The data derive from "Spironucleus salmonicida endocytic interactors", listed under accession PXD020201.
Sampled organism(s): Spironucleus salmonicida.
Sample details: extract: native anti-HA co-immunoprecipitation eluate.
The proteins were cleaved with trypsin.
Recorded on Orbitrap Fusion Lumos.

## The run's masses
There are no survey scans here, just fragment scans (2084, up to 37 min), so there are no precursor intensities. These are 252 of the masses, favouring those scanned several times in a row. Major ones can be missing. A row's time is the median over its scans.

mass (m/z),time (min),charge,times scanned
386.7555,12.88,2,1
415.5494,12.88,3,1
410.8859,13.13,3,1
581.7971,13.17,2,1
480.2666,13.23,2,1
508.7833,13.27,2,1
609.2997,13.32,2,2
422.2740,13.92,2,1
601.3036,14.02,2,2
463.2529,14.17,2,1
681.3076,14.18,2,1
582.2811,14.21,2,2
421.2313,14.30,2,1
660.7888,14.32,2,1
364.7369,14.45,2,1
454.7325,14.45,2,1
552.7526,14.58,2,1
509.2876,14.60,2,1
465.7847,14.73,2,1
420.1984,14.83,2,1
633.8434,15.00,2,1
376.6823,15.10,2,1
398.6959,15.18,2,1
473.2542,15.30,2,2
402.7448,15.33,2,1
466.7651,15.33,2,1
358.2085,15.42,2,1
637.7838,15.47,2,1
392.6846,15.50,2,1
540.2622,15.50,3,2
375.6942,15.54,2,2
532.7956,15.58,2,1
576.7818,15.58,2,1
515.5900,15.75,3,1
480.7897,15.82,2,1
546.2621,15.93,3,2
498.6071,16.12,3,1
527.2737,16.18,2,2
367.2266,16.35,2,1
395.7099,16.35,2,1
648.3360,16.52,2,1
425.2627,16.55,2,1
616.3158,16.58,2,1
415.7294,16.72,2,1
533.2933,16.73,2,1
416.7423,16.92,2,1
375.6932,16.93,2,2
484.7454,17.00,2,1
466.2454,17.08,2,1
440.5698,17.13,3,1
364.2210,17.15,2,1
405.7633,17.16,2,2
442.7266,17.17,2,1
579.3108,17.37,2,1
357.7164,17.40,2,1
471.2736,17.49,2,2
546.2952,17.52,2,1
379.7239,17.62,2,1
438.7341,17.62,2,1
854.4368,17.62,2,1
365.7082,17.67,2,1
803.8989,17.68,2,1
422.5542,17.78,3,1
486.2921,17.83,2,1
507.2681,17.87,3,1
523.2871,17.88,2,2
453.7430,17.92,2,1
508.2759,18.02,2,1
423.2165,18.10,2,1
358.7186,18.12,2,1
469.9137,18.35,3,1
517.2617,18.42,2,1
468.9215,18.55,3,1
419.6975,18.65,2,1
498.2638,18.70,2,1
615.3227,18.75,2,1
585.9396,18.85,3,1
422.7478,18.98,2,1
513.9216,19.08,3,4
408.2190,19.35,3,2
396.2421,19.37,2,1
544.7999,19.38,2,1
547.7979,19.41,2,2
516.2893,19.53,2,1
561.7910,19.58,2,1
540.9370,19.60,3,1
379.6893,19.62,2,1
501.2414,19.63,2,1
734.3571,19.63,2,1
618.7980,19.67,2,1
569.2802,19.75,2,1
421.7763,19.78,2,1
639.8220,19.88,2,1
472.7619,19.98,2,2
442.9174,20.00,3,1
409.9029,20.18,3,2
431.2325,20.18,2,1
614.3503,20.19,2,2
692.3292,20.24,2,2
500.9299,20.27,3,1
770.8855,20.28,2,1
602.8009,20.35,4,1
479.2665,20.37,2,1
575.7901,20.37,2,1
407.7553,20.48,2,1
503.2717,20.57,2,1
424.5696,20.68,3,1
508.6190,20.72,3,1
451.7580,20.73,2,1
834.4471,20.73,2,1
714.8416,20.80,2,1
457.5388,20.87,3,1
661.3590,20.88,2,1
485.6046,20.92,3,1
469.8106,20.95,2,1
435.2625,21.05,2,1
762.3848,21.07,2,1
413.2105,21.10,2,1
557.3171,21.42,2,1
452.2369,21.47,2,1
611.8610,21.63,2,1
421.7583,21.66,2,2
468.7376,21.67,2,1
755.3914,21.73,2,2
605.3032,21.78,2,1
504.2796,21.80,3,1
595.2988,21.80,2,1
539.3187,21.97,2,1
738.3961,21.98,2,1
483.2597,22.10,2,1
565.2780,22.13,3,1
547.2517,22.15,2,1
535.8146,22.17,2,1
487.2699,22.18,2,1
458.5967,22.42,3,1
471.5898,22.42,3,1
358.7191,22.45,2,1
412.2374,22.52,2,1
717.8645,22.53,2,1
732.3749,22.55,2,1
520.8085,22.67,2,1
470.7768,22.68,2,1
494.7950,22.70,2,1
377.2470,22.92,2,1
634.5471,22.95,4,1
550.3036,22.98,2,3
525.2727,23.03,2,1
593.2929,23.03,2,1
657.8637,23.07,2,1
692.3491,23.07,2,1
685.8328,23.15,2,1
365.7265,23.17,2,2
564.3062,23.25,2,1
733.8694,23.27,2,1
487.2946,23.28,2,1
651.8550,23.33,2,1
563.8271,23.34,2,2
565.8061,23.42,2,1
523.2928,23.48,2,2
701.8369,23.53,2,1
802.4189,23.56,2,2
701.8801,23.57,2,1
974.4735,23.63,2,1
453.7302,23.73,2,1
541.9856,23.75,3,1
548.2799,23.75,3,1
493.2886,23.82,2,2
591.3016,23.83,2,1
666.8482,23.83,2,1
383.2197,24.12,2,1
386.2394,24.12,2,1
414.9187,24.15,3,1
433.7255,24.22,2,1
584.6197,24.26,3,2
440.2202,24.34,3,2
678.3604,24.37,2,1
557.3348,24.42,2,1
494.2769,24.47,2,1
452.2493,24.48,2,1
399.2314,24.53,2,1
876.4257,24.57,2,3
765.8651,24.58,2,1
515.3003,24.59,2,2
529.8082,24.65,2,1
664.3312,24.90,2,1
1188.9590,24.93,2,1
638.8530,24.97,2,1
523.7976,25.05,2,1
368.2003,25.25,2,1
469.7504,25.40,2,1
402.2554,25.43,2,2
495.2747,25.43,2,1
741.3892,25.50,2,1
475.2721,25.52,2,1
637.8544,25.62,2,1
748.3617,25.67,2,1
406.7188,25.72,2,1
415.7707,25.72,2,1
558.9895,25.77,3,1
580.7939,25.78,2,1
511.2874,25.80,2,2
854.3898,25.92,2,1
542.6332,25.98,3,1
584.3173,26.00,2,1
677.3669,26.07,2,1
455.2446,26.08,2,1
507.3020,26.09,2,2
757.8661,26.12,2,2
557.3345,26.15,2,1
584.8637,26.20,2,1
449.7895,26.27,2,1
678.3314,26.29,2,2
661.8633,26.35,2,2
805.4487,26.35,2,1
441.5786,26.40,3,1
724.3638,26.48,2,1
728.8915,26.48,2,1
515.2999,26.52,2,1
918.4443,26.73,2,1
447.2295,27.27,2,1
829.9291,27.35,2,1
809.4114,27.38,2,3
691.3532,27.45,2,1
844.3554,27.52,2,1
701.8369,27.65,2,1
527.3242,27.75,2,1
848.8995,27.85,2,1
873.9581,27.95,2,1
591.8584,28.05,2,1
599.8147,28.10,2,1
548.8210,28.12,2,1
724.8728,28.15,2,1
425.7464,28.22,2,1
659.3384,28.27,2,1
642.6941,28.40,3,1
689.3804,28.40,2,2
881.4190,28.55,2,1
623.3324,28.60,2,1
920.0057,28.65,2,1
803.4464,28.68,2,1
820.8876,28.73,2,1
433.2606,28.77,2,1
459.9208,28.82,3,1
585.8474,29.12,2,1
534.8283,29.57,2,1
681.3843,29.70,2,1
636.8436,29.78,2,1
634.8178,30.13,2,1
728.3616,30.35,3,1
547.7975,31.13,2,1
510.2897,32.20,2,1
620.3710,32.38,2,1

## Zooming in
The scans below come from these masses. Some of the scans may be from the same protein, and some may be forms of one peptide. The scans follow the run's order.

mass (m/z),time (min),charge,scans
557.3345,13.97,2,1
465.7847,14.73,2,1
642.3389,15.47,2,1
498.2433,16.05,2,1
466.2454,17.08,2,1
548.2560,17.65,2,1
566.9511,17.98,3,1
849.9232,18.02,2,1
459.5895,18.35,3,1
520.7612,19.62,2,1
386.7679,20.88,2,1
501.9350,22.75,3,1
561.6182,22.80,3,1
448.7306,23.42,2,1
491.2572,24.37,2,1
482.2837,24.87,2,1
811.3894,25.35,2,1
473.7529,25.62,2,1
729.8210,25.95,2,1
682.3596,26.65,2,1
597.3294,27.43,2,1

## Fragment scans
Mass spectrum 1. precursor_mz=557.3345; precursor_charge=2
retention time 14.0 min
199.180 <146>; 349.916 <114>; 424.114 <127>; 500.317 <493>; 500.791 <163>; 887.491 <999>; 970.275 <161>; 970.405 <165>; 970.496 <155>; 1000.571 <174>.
Peaks accounted for: 500.317 (y4), 887.491 (y8), 1000.571 (y9 +L), 500.791 (y9++), 199.180 (a2)
Call: ILSTAQPQKK, probability 80%
Source protein: tRNA 2-thiocytidine biosynthesis protein (SS50377_13021, V6M124), if the peptide is right

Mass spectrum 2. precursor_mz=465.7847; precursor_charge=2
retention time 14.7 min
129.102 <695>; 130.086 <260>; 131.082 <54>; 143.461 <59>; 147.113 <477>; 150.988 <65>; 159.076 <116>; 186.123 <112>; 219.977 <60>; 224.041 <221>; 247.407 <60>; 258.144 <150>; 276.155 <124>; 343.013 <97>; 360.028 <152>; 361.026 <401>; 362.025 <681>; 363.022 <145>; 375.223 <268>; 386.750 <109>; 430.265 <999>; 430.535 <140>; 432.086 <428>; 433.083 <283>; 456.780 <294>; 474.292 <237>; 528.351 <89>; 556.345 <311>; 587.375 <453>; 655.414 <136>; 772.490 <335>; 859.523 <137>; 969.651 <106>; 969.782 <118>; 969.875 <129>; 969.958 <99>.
Peaks accounted for: 147.113 (y1 +K), 276.155 (y2 +E), 375.223 (y3 +V), 474.292 (y4 +V), 587.375 (y5 +L), 772.490 (y7 +GK), 386.750 (y7++), 859.523 (y8 +S), 430.265 (y8++), 159.076 (b2 +AS), 556.345 (b6), 655.414 (b7 +V), 129.102 (y1-H2O), 130.086 (y1-NH3), 258.144 (y2-H2O), 131.082 (a2), 528.351 (a6), 456.780 (p-H2O++), 186.123 (GK internal)
Call: ASGKLVVEK, probability 99%
Source protein: Uncharacterized protein (SS50377_12477, V6LUW0)

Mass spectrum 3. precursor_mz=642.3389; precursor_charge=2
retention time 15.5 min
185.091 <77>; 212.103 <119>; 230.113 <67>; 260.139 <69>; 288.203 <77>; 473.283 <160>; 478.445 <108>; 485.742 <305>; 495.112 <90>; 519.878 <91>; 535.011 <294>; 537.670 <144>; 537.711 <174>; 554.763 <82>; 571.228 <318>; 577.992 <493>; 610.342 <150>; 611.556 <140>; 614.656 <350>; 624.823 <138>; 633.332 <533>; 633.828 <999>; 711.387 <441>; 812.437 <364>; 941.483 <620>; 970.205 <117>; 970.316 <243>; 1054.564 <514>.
Peaks accounted for: 288.203 (y2 +IR), 473.283 (y4 +AN), 610.342 (y5 +H), 711.387 (y6 +T), 812.437 (y7 +T), 941.483 (y8 +E), 1054.564 (y9 +I), 230.113 (b2 +QT), 212.103 (b2-H2O), 633.332 (p-H2O++), 633.828 (p-NH3++)
Call: QTIETTHANIR, probability 99%
Source protein: Ribosomal protein L5 (SS50377_19211, V6LLC9)

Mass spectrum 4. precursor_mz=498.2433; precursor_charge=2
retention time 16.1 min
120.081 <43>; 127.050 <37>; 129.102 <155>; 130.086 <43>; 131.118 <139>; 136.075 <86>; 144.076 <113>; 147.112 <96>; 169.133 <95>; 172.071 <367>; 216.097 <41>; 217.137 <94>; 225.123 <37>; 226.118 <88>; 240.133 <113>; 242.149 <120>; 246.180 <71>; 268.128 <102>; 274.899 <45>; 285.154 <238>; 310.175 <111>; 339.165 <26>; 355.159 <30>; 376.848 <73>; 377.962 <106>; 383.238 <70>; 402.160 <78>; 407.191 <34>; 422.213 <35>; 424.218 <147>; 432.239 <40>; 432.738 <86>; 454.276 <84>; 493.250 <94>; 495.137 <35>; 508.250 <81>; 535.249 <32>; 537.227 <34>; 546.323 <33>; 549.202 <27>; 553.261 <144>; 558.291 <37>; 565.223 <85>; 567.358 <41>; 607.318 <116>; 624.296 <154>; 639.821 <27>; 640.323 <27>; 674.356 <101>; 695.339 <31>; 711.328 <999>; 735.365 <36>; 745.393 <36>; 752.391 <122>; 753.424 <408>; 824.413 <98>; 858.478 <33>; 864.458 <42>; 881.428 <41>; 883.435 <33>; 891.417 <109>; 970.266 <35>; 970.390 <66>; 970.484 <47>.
Peaks accounted for: 147.112 (y1 +K), 310.175 (y2 +Y), 424.218 (y3 +N), 553.261 (y4 +E), 624.296 (y5 +A), 711.328 (y6 +S), 824.413 (y7 +I), 881.428 (y8 +G), 172.071 (b2 +NG), 285.154 (b3 +I), 129.102 (y1-H2O), 130.086 (y1-NH3), 407.191 (y3-NH3), 535.249 (y4-H2O), 268.128 (b3-NH3), 355.159 (b4-NH3), 144.076 (a2), 402.160 (SAEN internal), 136.075 (immonium Y)
Call: NGISAENYK, probability 99%
Source protein: Ribosomal protein L5 (SS50377_19211, V6LLC9)

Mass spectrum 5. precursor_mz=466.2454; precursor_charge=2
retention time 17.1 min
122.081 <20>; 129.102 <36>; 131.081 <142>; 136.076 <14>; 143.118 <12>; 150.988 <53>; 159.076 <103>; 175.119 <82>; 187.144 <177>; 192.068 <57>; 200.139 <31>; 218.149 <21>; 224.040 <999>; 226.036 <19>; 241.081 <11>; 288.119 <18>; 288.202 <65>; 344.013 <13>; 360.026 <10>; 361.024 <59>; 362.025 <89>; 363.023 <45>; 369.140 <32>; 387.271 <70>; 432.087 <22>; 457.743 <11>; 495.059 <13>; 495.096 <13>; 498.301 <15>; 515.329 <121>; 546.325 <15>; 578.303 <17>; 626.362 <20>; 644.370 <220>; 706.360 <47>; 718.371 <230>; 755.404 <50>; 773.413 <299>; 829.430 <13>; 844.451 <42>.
Peaks accounted for: 175.119 (y1 +R), 288.202 (y2 +L), 387.271 (y3 +V), 515.329 (y4 +Q), 644.370 (y5 +E), 773.413 (y6 +E), 844.451 (y7 +A), 159.076 (b2 +SA), 288.119 (b3 +E), 498.301 (y4-NH3), 626.362 (y5-H2O), 755.404 (y6-H2O), 131.081 (a2)
Call: SAEEQVLR, probability 99%
Source protein: Uncharacterized protein (SS50377_12805, V6M1M3)

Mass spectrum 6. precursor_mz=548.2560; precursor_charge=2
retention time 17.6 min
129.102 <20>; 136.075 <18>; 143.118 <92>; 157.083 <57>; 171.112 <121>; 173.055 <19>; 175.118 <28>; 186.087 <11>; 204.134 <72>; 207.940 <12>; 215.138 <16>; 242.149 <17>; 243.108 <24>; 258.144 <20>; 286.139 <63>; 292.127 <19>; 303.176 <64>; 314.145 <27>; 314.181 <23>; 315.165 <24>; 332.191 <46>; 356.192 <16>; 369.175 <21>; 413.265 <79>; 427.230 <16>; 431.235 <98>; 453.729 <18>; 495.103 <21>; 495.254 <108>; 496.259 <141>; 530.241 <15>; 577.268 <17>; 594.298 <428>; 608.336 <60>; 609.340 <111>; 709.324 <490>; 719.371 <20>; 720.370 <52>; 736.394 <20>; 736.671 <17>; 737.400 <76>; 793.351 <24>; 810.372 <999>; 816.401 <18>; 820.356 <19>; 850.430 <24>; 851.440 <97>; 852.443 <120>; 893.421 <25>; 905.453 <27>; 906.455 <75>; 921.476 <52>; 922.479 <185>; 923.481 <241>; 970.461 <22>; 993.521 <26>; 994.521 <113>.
Peaks accounted for: 175.118 (y1 +R), 303.176 (y2 +Q), 431.235 (y3 +Q), 594.298 (y4 +Y), 709.324 (y5 +D), 810.372 (y6 +T), 173.055 (b2 +DG), 286.139 (b3 +L), 577.268 (y4-NH3), 369.175 (b4-H2O), 258.144 (a3), 143.118 (GL-CO internal), 171.112 (GL internal), 215.138 (LT internal), 292.127 (YQ internal), 136.075 (immonium Y)
Call: DGLTDYQQR, probability 99%
Source protein: Ribosomal protein L5 (SS50377_19211, V6LLC9)

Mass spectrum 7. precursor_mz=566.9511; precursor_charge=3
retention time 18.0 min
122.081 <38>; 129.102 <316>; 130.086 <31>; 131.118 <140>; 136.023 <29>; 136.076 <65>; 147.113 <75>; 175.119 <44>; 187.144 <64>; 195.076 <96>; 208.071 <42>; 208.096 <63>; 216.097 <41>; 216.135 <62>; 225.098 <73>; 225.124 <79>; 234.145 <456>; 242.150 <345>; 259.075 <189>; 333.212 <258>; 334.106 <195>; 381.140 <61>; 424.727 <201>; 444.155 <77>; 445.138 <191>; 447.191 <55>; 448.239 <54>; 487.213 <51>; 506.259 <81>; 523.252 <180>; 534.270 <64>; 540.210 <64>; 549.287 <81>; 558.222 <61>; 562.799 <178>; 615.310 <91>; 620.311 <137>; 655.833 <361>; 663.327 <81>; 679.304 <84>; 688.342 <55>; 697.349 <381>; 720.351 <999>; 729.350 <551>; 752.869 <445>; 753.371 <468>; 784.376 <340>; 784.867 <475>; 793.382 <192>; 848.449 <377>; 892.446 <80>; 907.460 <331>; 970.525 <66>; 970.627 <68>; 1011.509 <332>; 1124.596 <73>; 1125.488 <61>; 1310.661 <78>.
Peaks accounted for: 147.113 (y1 +K), 234.145 (y2 +S), 333.212 (y3 +V), 448.239 (y4 +D), 549.287 (y5 +T), 663.327 (y6 +N), 720.351 (y7 +G), 848.449 (y8 +K), 424.727 (y8++), 1011.509 (y9 +Y), 506.259 (y9++), 1124.596 (y10 +L), 562.799 (y10++), 620.311 (y11++ +D), 1310.661 (y12 +A), 655.833 (y12++), 729.350 (y13++ +M(+15.99)), 793.382 (y14++ +Q), 242.150 (b2 +IQ), 129.102 (y1-H2O), 130.086 (y1-NH3), 216.135 (y2-H2O), 697.349 (y13-CH4SO++), 784.376 (y14-H2O++), 784.867 (y14-NH3++), 225.124 (b2-NH3), 558.222 (b5-NH3), 216.097 (NT internal), 334.106 (M(+15.99)AD internal), 447.191 (M(+15.99)ADL internal), 136.076 (immonium Y)
Call: IQM(+15.99)ADLYKGNTDVSK, probability 99%
Source protein: Ribosomal protein L5 (SS50377_19211, V6LLC9)

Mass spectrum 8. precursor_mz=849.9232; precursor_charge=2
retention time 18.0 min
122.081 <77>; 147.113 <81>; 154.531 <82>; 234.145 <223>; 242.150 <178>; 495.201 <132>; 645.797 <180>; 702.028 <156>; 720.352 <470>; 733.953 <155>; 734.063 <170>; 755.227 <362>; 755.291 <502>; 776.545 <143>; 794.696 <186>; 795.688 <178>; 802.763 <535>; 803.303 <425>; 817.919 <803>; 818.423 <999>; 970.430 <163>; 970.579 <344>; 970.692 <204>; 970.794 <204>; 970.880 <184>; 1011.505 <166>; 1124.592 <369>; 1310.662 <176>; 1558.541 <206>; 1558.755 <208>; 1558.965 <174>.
The same neutral mass as scan 7, at another charge and at about the same time. Shared peaks include scan 7's b2, y1, y2, y7, y9, y10 and y12.
Peaks accounted for: 147.113 (y1 +K), 234.145 (y2 +S), 720.352 (y7), 1011.505 (y9 +YK), 1124.592 (y10 +L), 1310.662 (y12 +AD), 242.150 (b2 +IQ), 817.919 (p-CH4SO++), 818.423 (p-CH4SO++ 13C)
Call: IQM(+15.99)ADLYKGNTDVSK, probability 99%
Source protein: Ribosomal protein L5 (SS50377_19211, V6LLC9)

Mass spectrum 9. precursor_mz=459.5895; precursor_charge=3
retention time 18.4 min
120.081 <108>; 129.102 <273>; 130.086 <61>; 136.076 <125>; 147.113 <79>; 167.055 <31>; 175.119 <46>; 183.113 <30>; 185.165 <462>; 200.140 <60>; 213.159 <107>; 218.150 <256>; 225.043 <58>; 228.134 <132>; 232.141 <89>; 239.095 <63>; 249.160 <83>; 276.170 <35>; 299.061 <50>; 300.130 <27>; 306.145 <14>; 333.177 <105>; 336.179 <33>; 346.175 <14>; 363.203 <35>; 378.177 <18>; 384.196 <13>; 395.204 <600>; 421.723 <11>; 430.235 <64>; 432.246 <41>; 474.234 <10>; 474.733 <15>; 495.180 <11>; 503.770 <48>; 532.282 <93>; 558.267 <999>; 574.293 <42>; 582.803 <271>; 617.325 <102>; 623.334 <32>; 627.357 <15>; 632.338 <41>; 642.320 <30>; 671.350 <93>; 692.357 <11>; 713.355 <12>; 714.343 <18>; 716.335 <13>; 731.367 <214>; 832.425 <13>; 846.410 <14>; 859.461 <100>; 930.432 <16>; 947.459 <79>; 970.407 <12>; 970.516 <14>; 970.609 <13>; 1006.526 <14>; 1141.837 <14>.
Peaks accounted for: 147.113 (y1 +K), 218.150 (y2 +A), 333.177 (y3 +D), 432.246 (y4 +V), 617.325 (y6 +GQ), 731.367 (y7 +N), 859.461 (y8 +K), 430.235 (y8++), 1006.526 (y9 +F), 503.770 (y9++), 532.282 (y10++ +G), 582.803 (y11++ +T), 632.338 (y12++ +V), 213.159 (b2 +LV), 129.102 (y1-H2O), 130.086 (y1-NH3), 200.140 (y2-H2O), 713.355 (y7-H2O), 714.343 (y7-NH3), 421.723 (y8-NH3++), 574.293 (y11-NH3++), 623.334 (y12-H2O++), 185.165 (a2), 228.134 (QV internal), 276.170 (FK internal), 300.130 (NGQ internal), 306.145 (TGF internal), 120.081 (immonium F)
Call: LVTGFKNGQVDAK, probability 99%
Source protein: Ribosomal protein L5 (SS50377_19211, V6LLC9)

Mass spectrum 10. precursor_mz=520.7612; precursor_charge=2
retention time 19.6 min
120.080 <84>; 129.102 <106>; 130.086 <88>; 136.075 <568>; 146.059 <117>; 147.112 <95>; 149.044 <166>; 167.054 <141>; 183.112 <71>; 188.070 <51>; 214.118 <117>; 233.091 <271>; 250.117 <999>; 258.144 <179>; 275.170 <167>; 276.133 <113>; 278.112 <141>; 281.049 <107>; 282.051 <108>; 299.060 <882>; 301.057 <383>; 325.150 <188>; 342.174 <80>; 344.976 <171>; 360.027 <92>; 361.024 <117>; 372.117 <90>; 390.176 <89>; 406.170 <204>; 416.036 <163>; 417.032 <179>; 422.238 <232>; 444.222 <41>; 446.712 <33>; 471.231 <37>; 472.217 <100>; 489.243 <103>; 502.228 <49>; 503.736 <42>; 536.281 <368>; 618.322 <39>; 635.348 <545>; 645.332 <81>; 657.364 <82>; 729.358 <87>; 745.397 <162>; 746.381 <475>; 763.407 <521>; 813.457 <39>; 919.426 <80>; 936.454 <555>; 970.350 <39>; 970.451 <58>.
Peaks accounted for: 147.112 (y1 +K), 275.170 (y2 +Q), 422.238 (y3 +F), 536.281 (y4 +N), 635.348 (y5 +V), 763.407 (y6 +Q), 278.112 (b2 +NY), 406.170 (b3 +Q), 129.102 (y1-H2O), 130.086 (y1-NH3), 258.144 (y2-NH3), 618.322 (y5-NH3), 746.381 (y6-NH3), 250.117 (a2), 214.118 (VN internal), 276.133 (FQ internal), 342.174 (QVN internal), 390.176 (NFQ internal), 489.243 (QVNF internal), 120.080 (immonium F), 136.075 (immonium Y)
Call: NYQVNFQK, probability 99%
Source protein: Uncharacterized protein (SS50377_18498, V6LN98)

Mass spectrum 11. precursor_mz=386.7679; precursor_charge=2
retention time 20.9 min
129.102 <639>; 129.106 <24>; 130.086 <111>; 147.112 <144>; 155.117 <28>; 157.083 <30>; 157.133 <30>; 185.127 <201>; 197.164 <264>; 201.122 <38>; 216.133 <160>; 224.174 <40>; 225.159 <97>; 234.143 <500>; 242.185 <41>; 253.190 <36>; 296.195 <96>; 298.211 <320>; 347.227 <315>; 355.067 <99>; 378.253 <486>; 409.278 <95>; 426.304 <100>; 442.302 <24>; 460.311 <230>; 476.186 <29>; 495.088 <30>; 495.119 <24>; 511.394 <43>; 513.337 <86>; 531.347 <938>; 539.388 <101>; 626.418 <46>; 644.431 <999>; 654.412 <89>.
Peaks accounted for: 147.112 (y1 +K), 234.143 (y2 +S), 347.227 (y3 +L), 460.311 (y4 +L), 531.347 (y5 +A), 644.431 (y6 +L), 242.185 (b2 +KL), 426.304 (b4 +AL), 539.388 (b5 +L), 626.418 (b6 +S), 129.102 (y1-H2O), 130.086 (y1-NH3), 216.133 (y2-H2O), 442.302 (y4-H2O), 513.337 (y5-H2O), 224.174 (b2-H2O), 225.159 (b2-NH3), 296.195 (b3-NH3), 409.278 (b4-NH3), 511.394 (a5), 378.253 (p-NH3++), 157.133 (LA-CO internal), 185.127 (LA internal), 201.122 (LS internal), 298.211 (LAL internal)
Call: KLALLSK, probability 99%
Source protein: Ribosomal protein L5 (SS50377_19211, V6LLC9)

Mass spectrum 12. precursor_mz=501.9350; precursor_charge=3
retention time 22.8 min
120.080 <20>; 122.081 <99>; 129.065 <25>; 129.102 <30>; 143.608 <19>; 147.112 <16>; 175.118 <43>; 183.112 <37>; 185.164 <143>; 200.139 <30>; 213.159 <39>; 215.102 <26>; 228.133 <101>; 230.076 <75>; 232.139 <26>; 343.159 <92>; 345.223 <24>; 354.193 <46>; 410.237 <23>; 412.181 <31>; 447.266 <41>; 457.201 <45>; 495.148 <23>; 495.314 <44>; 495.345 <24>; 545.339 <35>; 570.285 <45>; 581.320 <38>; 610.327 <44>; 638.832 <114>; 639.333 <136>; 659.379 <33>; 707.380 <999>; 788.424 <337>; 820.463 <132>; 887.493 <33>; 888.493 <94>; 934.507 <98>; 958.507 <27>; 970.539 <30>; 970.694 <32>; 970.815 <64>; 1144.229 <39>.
Peaks accounted for: 175.118 (y1 +R), 447.266 (y4 +SGK), 610.327 (y5 +Y), 707.380 (y6 +P), 354.193 (y6++), 820.463 (y7 +I), 934.507 (y8 +N), 581.320 (y11++ +GGL), 638.832 (y12++ +D), 129.065 (b2 +GA), 228.133 (b3 +V), 343.159 (b4 +D), 457.201 (b6 +GG), 570.285 (b7 +L), 200.139 (a3), 215.102 (VD internal), 230.076 (DGG internal), 639.333 (y12++ 13C)
Call: GAVDGGLNIPYSGKR, probability 99%
Source protein: Ribosomal protein L5 (SS50377_19211, V6LLC9)

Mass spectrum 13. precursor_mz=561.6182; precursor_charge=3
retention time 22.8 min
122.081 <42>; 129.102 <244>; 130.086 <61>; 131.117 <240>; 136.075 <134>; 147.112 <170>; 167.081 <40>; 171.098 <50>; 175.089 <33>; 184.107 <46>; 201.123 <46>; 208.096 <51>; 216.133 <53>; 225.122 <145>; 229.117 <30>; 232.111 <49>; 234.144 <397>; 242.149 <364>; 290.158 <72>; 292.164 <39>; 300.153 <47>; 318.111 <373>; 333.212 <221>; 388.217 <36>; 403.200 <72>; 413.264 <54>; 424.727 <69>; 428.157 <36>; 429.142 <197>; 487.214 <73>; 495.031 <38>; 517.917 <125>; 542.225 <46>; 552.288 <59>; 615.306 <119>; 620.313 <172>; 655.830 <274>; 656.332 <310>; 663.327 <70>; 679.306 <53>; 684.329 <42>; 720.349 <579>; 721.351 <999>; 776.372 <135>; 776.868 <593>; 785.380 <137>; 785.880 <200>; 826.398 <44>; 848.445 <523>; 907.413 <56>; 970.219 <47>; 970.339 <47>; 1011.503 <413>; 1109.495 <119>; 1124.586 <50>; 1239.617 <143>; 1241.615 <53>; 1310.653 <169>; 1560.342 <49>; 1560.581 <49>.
Compared with scan 7, the neutral mass is about 16.00 Da lighter. The peaks in common include that scan's y7, y8, y8++, y9, y10, y11++, y12 and y12++. Shifted by that mass, divided by the ion's charge: scan 7's y13++ to 721.351, y14++ to 785.380.
Peaks accounted for: 147.112 (y1 +K), 234.144 (y2 +S), 333.212 (y3 +V), 663.327 (y6 +NTD), 720.349 (y7 +G), 848.445 (y8 +K), 424.727 (y8++), 1011.503 (y9 +Y), 1124.586 (y10 +L), 1239.617 (y11 +D), 620.313 (y11++), 1310.653 (y12 +A), 655.830 (y12++), 721.351 (y13++ +M), 785.380 (y14++ +Q), 242.149 (b2 +IQ), 129.102 (y1-H2O), 130.086 (y1-NH3), 216.133 (y2-H2O), 776.372 (y14-H2O++), 776.868 (y14-NH3++), 225.122 (b2-NH3), 542.225 (b5-NH3), 201.123 (DL-CO internal), 229.117 (DL internal), 292.164 (YK internal), 300.153 (ADL internal), 318.111 (MAD internal), 136.075 (immonium Y), 656.332 (y12++ 13C), 785.880 (y14++ 13C)
Call: IQMADLYKGNTDVSK, probability 99%
Source protein: Ribosomal protein L5 (SS50377_19211, V6LLC9)

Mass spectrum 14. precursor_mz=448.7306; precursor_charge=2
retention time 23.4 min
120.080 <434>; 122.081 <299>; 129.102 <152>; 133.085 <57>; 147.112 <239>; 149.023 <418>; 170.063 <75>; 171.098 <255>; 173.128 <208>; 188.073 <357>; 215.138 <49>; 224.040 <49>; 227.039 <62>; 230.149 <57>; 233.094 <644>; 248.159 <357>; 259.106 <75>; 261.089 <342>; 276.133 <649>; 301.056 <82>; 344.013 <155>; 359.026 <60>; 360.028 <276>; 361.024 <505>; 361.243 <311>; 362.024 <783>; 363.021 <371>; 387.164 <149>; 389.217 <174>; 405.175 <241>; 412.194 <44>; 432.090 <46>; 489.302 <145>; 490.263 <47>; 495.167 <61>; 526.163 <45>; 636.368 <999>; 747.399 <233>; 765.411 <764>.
Peaks accounted for: 147.112 (y1 +K), 248.159 (y2 +T), 361.243 (y3 +I), 489.302 (y4 +Q), 636.368 (y5 +F), 765.411 (y6 +E), 261.089 (b2 +ME), 129.102 (y1-H2O), 230.149 (y2-H2O), 747.399 (y6-H2O), 233.094 (a2), 215.138 (IT internal), 276.133 (FQ internal), 387.164 (EFQ-H2O internal), 389.217 (FQI internal), 405.175 (EFQ internal), 490.263 (FQIT internal), 120.080 (immonium F)
Call: MEFQITK, probability 99%
Source protein: Uncharacterized protein (SS50377_18498, V6LN98)

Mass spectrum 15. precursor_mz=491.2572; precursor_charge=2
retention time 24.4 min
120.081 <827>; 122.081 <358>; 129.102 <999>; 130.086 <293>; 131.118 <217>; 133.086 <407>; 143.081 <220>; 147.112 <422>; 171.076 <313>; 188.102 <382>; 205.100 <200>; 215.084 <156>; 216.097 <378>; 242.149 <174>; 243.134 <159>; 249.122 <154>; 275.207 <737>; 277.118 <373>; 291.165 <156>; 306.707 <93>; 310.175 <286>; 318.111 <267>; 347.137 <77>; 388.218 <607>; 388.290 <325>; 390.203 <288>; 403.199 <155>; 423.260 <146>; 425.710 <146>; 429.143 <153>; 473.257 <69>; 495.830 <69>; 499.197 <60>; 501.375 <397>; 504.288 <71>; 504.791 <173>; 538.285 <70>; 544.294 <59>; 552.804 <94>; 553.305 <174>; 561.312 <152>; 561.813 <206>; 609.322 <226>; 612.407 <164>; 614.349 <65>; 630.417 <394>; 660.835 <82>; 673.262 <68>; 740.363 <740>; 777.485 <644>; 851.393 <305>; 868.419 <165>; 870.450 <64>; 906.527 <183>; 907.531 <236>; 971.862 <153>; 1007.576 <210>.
Against scan 13, this peptide measures about 701.33 Da lighter. The peaks in common include that scan's b2 and y1. Shifted by that mass: that scan's y9 to 310.175 (y2 here), y10 to 423.260 (y3 here), y11 to 538.285 (y4 here), y12 to 609.322 (y5 here).
Peaks accounted for: 147.112 (y1 +K), 310.175 (y2 +Y), 423.260 (y3 +L), 538.285 (y4 +D), 609.322 (y5 +A), 740.363 (y6 +M), 868.419 (y7 +Q), 242.149 (b2 +IQ), 129.102 (y1-H2O), 130.086 (y1-NH3), 851.393 (y7-NH3), 425.710 (y7-H2O++), 318.111 (MAD internal)
Call: IQMADLYK, probability 99%
Source protein: Ribosomal protein L5 (SS50377_19211, V6LLC9)
Likely co-fragmented peptide: NTMNTEFELIKK, charge 3, m/z 489.92; its peaks: 216.097 (b2), 275.207 (y2), 347.137 (b3), 388.290 (y3), 501.375 (y4), 630.417 (y5), 777.485 (y6), 906.527 (y7), 1007.576 (y8)

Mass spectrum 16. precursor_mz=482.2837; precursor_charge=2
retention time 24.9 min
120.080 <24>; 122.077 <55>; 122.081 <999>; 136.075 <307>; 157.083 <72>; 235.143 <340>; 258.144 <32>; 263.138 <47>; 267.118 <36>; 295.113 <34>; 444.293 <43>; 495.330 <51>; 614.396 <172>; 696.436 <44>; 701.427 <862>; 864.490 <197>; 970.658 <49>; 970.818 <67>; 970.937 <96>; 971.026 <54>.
Peaks accounted for: 444.293 (y4), 614.396 (y6 +GL), 701.427 (y7 +S), 864.490 (y8 +Y), 263.138 (b2 +VY), 235.143 (a2), 258.144 (SGL internal), 136.075 (immonium Y)
Call: VYSGLLVGR, probability 99%
Source protein: Uncharacterized protein (SS50377_16416, V6LHM2)

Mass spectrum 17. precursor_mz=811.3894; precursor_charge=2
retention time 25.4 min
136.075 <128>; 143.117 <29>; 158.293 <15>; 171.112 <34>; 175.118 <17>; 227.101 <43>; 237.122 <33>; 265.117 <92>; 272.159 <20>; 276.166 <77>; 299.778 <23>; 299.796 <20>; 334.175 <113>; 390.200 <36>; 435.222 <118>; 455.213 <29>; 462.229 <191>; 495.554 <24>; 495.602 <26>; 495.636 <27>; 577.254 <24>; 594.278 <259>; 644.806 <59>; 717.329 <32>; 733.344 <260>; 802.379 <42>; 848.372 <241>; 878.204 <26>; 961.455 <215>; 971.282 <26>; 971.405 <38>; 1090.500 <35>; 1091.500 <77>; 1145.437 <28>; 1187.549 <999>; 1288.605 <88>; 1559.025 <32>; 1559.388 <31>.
Peaks accounted for: 175.118 (y1 +R), 276.166 (y2 +T), 462.229 (y4 +GE), 577.254 (y5 +D), 733.344 (y7 +GV), 848.372 (y8 +D), 961.455 (y9 +I), 1090.500 (y10 +E), 1187.549 (y11 +P), 594.278 (y11++), 1288.605 (y12 +T), 644.806 (y12++), 171.112 (b2 +GL), 334.175 (b3 +Y), 435.222 (b4 +T), 717.329 (y13-H2O++), 143.117 (a2), 802.379 (p-H2O++), 227.101 (PE internal), 237.122 (YT-CO internal), 265.117 (YT internal), 455.213 (PEID internal), 136.075 (immonium Y)
Call: GLYTPEIDGVDGETR, probability 99%
Source protein: tRNA 2-thiocytidine biosynthesis protein (SS50377_13021, V6M124)

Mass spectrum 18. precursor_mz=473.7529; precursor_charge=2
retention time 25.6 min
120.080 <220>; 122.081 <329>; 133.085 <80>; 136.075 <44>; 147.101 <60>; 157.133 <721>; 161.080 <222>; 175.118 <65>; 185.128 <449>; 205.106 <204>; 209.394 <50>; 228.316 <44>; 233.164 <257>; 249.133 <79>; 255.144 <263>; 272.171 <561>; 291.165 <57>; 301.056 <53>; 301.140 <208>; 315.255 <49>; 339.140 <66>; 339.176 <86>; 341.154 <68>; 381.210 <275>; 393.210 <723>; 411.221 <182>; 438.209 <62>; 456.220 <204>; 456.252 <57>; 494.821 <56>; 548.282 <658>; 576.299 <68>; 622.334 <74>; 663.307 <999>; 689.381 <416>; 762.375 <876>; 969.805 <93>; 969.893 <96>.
Peaks accounted for: 175.118 (y1 +R), 272.171 (y2 +P), 548.282 (y4 +FE), 663.307 (y5 +D), 762.375 (y6 +V), 185.128 (b2 +AL), 255.144 (y2-NH3), 381.210 (b4-H2O), 157.133 (a2), 120.080 (immonium F)
Call: ALVDFEPR, probability 99%
Source protein: Uncharacterized protein (SS50377_16416, V6LHM2)

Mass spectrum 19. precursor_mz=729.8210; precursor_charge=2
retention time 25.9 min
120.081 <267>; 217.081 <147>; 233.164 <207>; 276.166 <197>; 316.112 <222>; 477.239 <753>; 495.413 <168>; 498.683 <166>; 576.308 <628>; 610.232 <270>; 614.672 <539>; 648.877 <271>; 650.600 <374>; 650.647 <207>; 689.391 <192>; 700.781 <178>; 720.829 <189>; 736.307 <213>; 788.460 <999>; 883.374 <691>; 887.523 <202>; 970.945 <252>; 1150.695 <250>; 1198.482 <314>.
Peaks accounted for: 276.166 (y2 +TR), 736.307 (y6), 883.374 (y7 +F), 1198.482 (y10 +DEA), 233.164 (a2), 720.829 (p-H2O++), 316.112 (DEA internal), 120.081 (immonium F)
Call: FLDEAFETDDTR, probability 90%
Source protein: Uncharacterized protein (SS50377_18498, V6LN98)
Likely co-fragmented peptide: SEIDQVVLVGGSTR, charge 2, m/z 730.39; its peaks: 217.081 (b2), 477.239 (y5), 576.308 (y6), 689.391 (y7), 788.460 (y8)

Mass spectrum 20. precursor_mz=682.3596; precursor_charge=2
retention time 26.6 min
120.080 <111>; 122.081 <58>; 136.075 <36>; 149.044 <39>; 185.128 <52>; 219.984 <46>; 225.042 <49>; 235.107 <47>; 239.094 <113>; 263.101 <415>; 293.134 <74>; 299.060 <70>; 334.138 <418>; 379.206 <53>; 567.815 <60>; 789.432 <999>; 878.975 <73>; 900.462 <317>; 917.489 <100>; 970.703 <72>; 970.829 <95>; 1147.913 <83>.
Peaks accounted for: 789.432 (y7), 917.489 (y8 +Q), 263.101 (b2 +FD), 334.138 (b3 +A), 900.462 (y8-NH3), 235.107 (a2), 185.128 (AL internal), 120.080 (immonium F)
Call: FDALQPLTTTEK, probability 90%
Source protein: Uncharacterized protein (SS50377_16416, V6LHM2)

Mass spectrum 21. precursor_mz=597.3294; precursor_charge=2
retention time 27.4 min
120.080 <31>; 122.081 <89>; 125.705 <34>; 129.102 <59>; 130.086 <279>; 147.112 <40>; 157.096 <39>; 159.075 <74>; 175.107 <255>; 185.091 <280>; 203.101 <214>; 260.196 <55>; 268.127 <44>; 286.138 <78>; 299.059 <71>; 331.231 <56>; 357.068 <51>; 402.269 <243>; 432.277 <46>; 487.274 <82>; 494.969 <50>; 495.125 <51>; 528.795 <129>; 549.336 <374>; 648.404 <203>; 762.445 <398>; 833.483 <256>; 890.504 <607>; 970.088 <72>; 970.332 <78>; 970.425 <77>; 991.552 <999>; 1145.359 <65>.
Peaks accounted for: 147.112 (y1 +K), 260.196 (y2 +L), 331.231 (y3 +A), 402.269 (y4 +A), 549.336 (y5 +F), 648.404 (y6 +V), 762.445 (y7 +N), 833.483 (y8 +A), 890.504 (y9 +G), 991.552 (y10 +T), 203.101 (b2 +TT), 129.102 (y1-H2O), 130.086 (y1-NH3), 487.274 (y10-H2O++), 185.091 (b2-H2O), 286.138 (b3-H2O), 175.107 (a2), 159.075 (TG internal), 120.080 (immonium F)
Call: TTTGANVFAALK, probability 99%
Source protein: Ribosomal protein L5 (SS50377_19211, V6LLC9)

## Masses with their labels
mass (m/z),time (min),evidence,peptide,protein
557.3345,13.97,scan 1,ILSTAQPQKK (uncertain),"tRNA 2-thiocytidine biosynthesis protein (V6M124), if the peptide is right"
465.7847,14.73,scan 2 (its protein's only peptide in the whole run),ASGKLVVEK,Uncharacterized protein (V6LUW0) (rests on one peptide)
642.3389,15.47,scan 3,QTIETTHANIR,Ribosomal protein L5 (V6LLC9)
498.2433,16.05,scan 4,NGISAENYK,Ribosomal protein L5 (V6LLC9)
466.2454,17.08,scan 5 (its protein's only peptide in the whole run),SAEEQVLR,Uncharacterized protein (V6M1M3) (rests on one peptide)
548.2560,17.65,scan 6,DGLTDYQQR,Ribosomal protein L5 (V6LLC9)
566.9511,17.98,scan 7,IQM(+15.99)ADLYKGNTDVSK,Ribosomal protein L5 (V6LLC9)
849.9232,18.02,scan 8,IQM(+15.99)ADLYKGNTDVSK,Ribosomal protein L5 (V6LLC9)
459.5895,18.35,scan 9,LVTGFKNGQVDAK,Ribosomal protein L5 (V6LLC9)
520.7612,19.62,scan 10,NYQVNFQK,Uncharacterized protein (V6LN98)
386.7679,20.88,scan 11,KLALLSK,Ribosomal protein L5 (V6LLC9)
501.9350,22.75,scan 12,GAVDGGLNIPYSGKR,Ribosomal protein L5 (V6LLC9)
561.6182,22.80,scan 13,IQMADLYKGNTDVSK,Ribosomal protein L5 (V6LLC9)
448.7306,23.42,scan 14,MEFQITK,Uncharacterized protein (V6LN98)
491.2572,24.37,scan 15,IQMADLYK,Ribosomal protein L5 (V6LLC9)
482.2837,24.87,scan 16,VYSGLLVGR,Uncharacterized protein (V6LHM2)
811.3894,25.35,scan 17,GLYTPEIDGVDGETR,tRNA 2-thiocytidine biosynthesis protein (V6M124)
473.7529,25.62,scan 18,ALVDFEPR,Uncharacterized protein (V6LHM2)
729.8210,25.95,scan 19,FLDEAFETDDTR,Uncharacterized protein (V6LN98)
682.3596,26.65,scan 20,FDALQPLTTTEK,Uncharacterized protein (V6LHM2)
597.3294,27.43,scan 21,TTTGANVFAALK,Ribosomal protein L5 (V6LLC9)

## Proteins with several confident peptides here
- Scans 3, 4, 6, 7, 8, 9, 11, 12, 13, 15 and 21: 9 peptides of Ribosomal protein L5 (SS50377_19211, V6LLC9). These scans cover residues 25-33, 113-127, 151-190, 226-245 and 281-287 of its 290 residues.
- Scans 10, 14 and 19: 3 peptides of Uncharacterized protein (SS50377_18498, V6LN98). These scans cover residues 312-323, 344-350 and 382-389 of its 434 residues.
- Scans 16, 18 and 20: 3 peptides of Uncharacterized protein (SS50377_16416, V6LHM2). These scans cover residues 36-47, 271-279 and 304-311 of its 436 residues.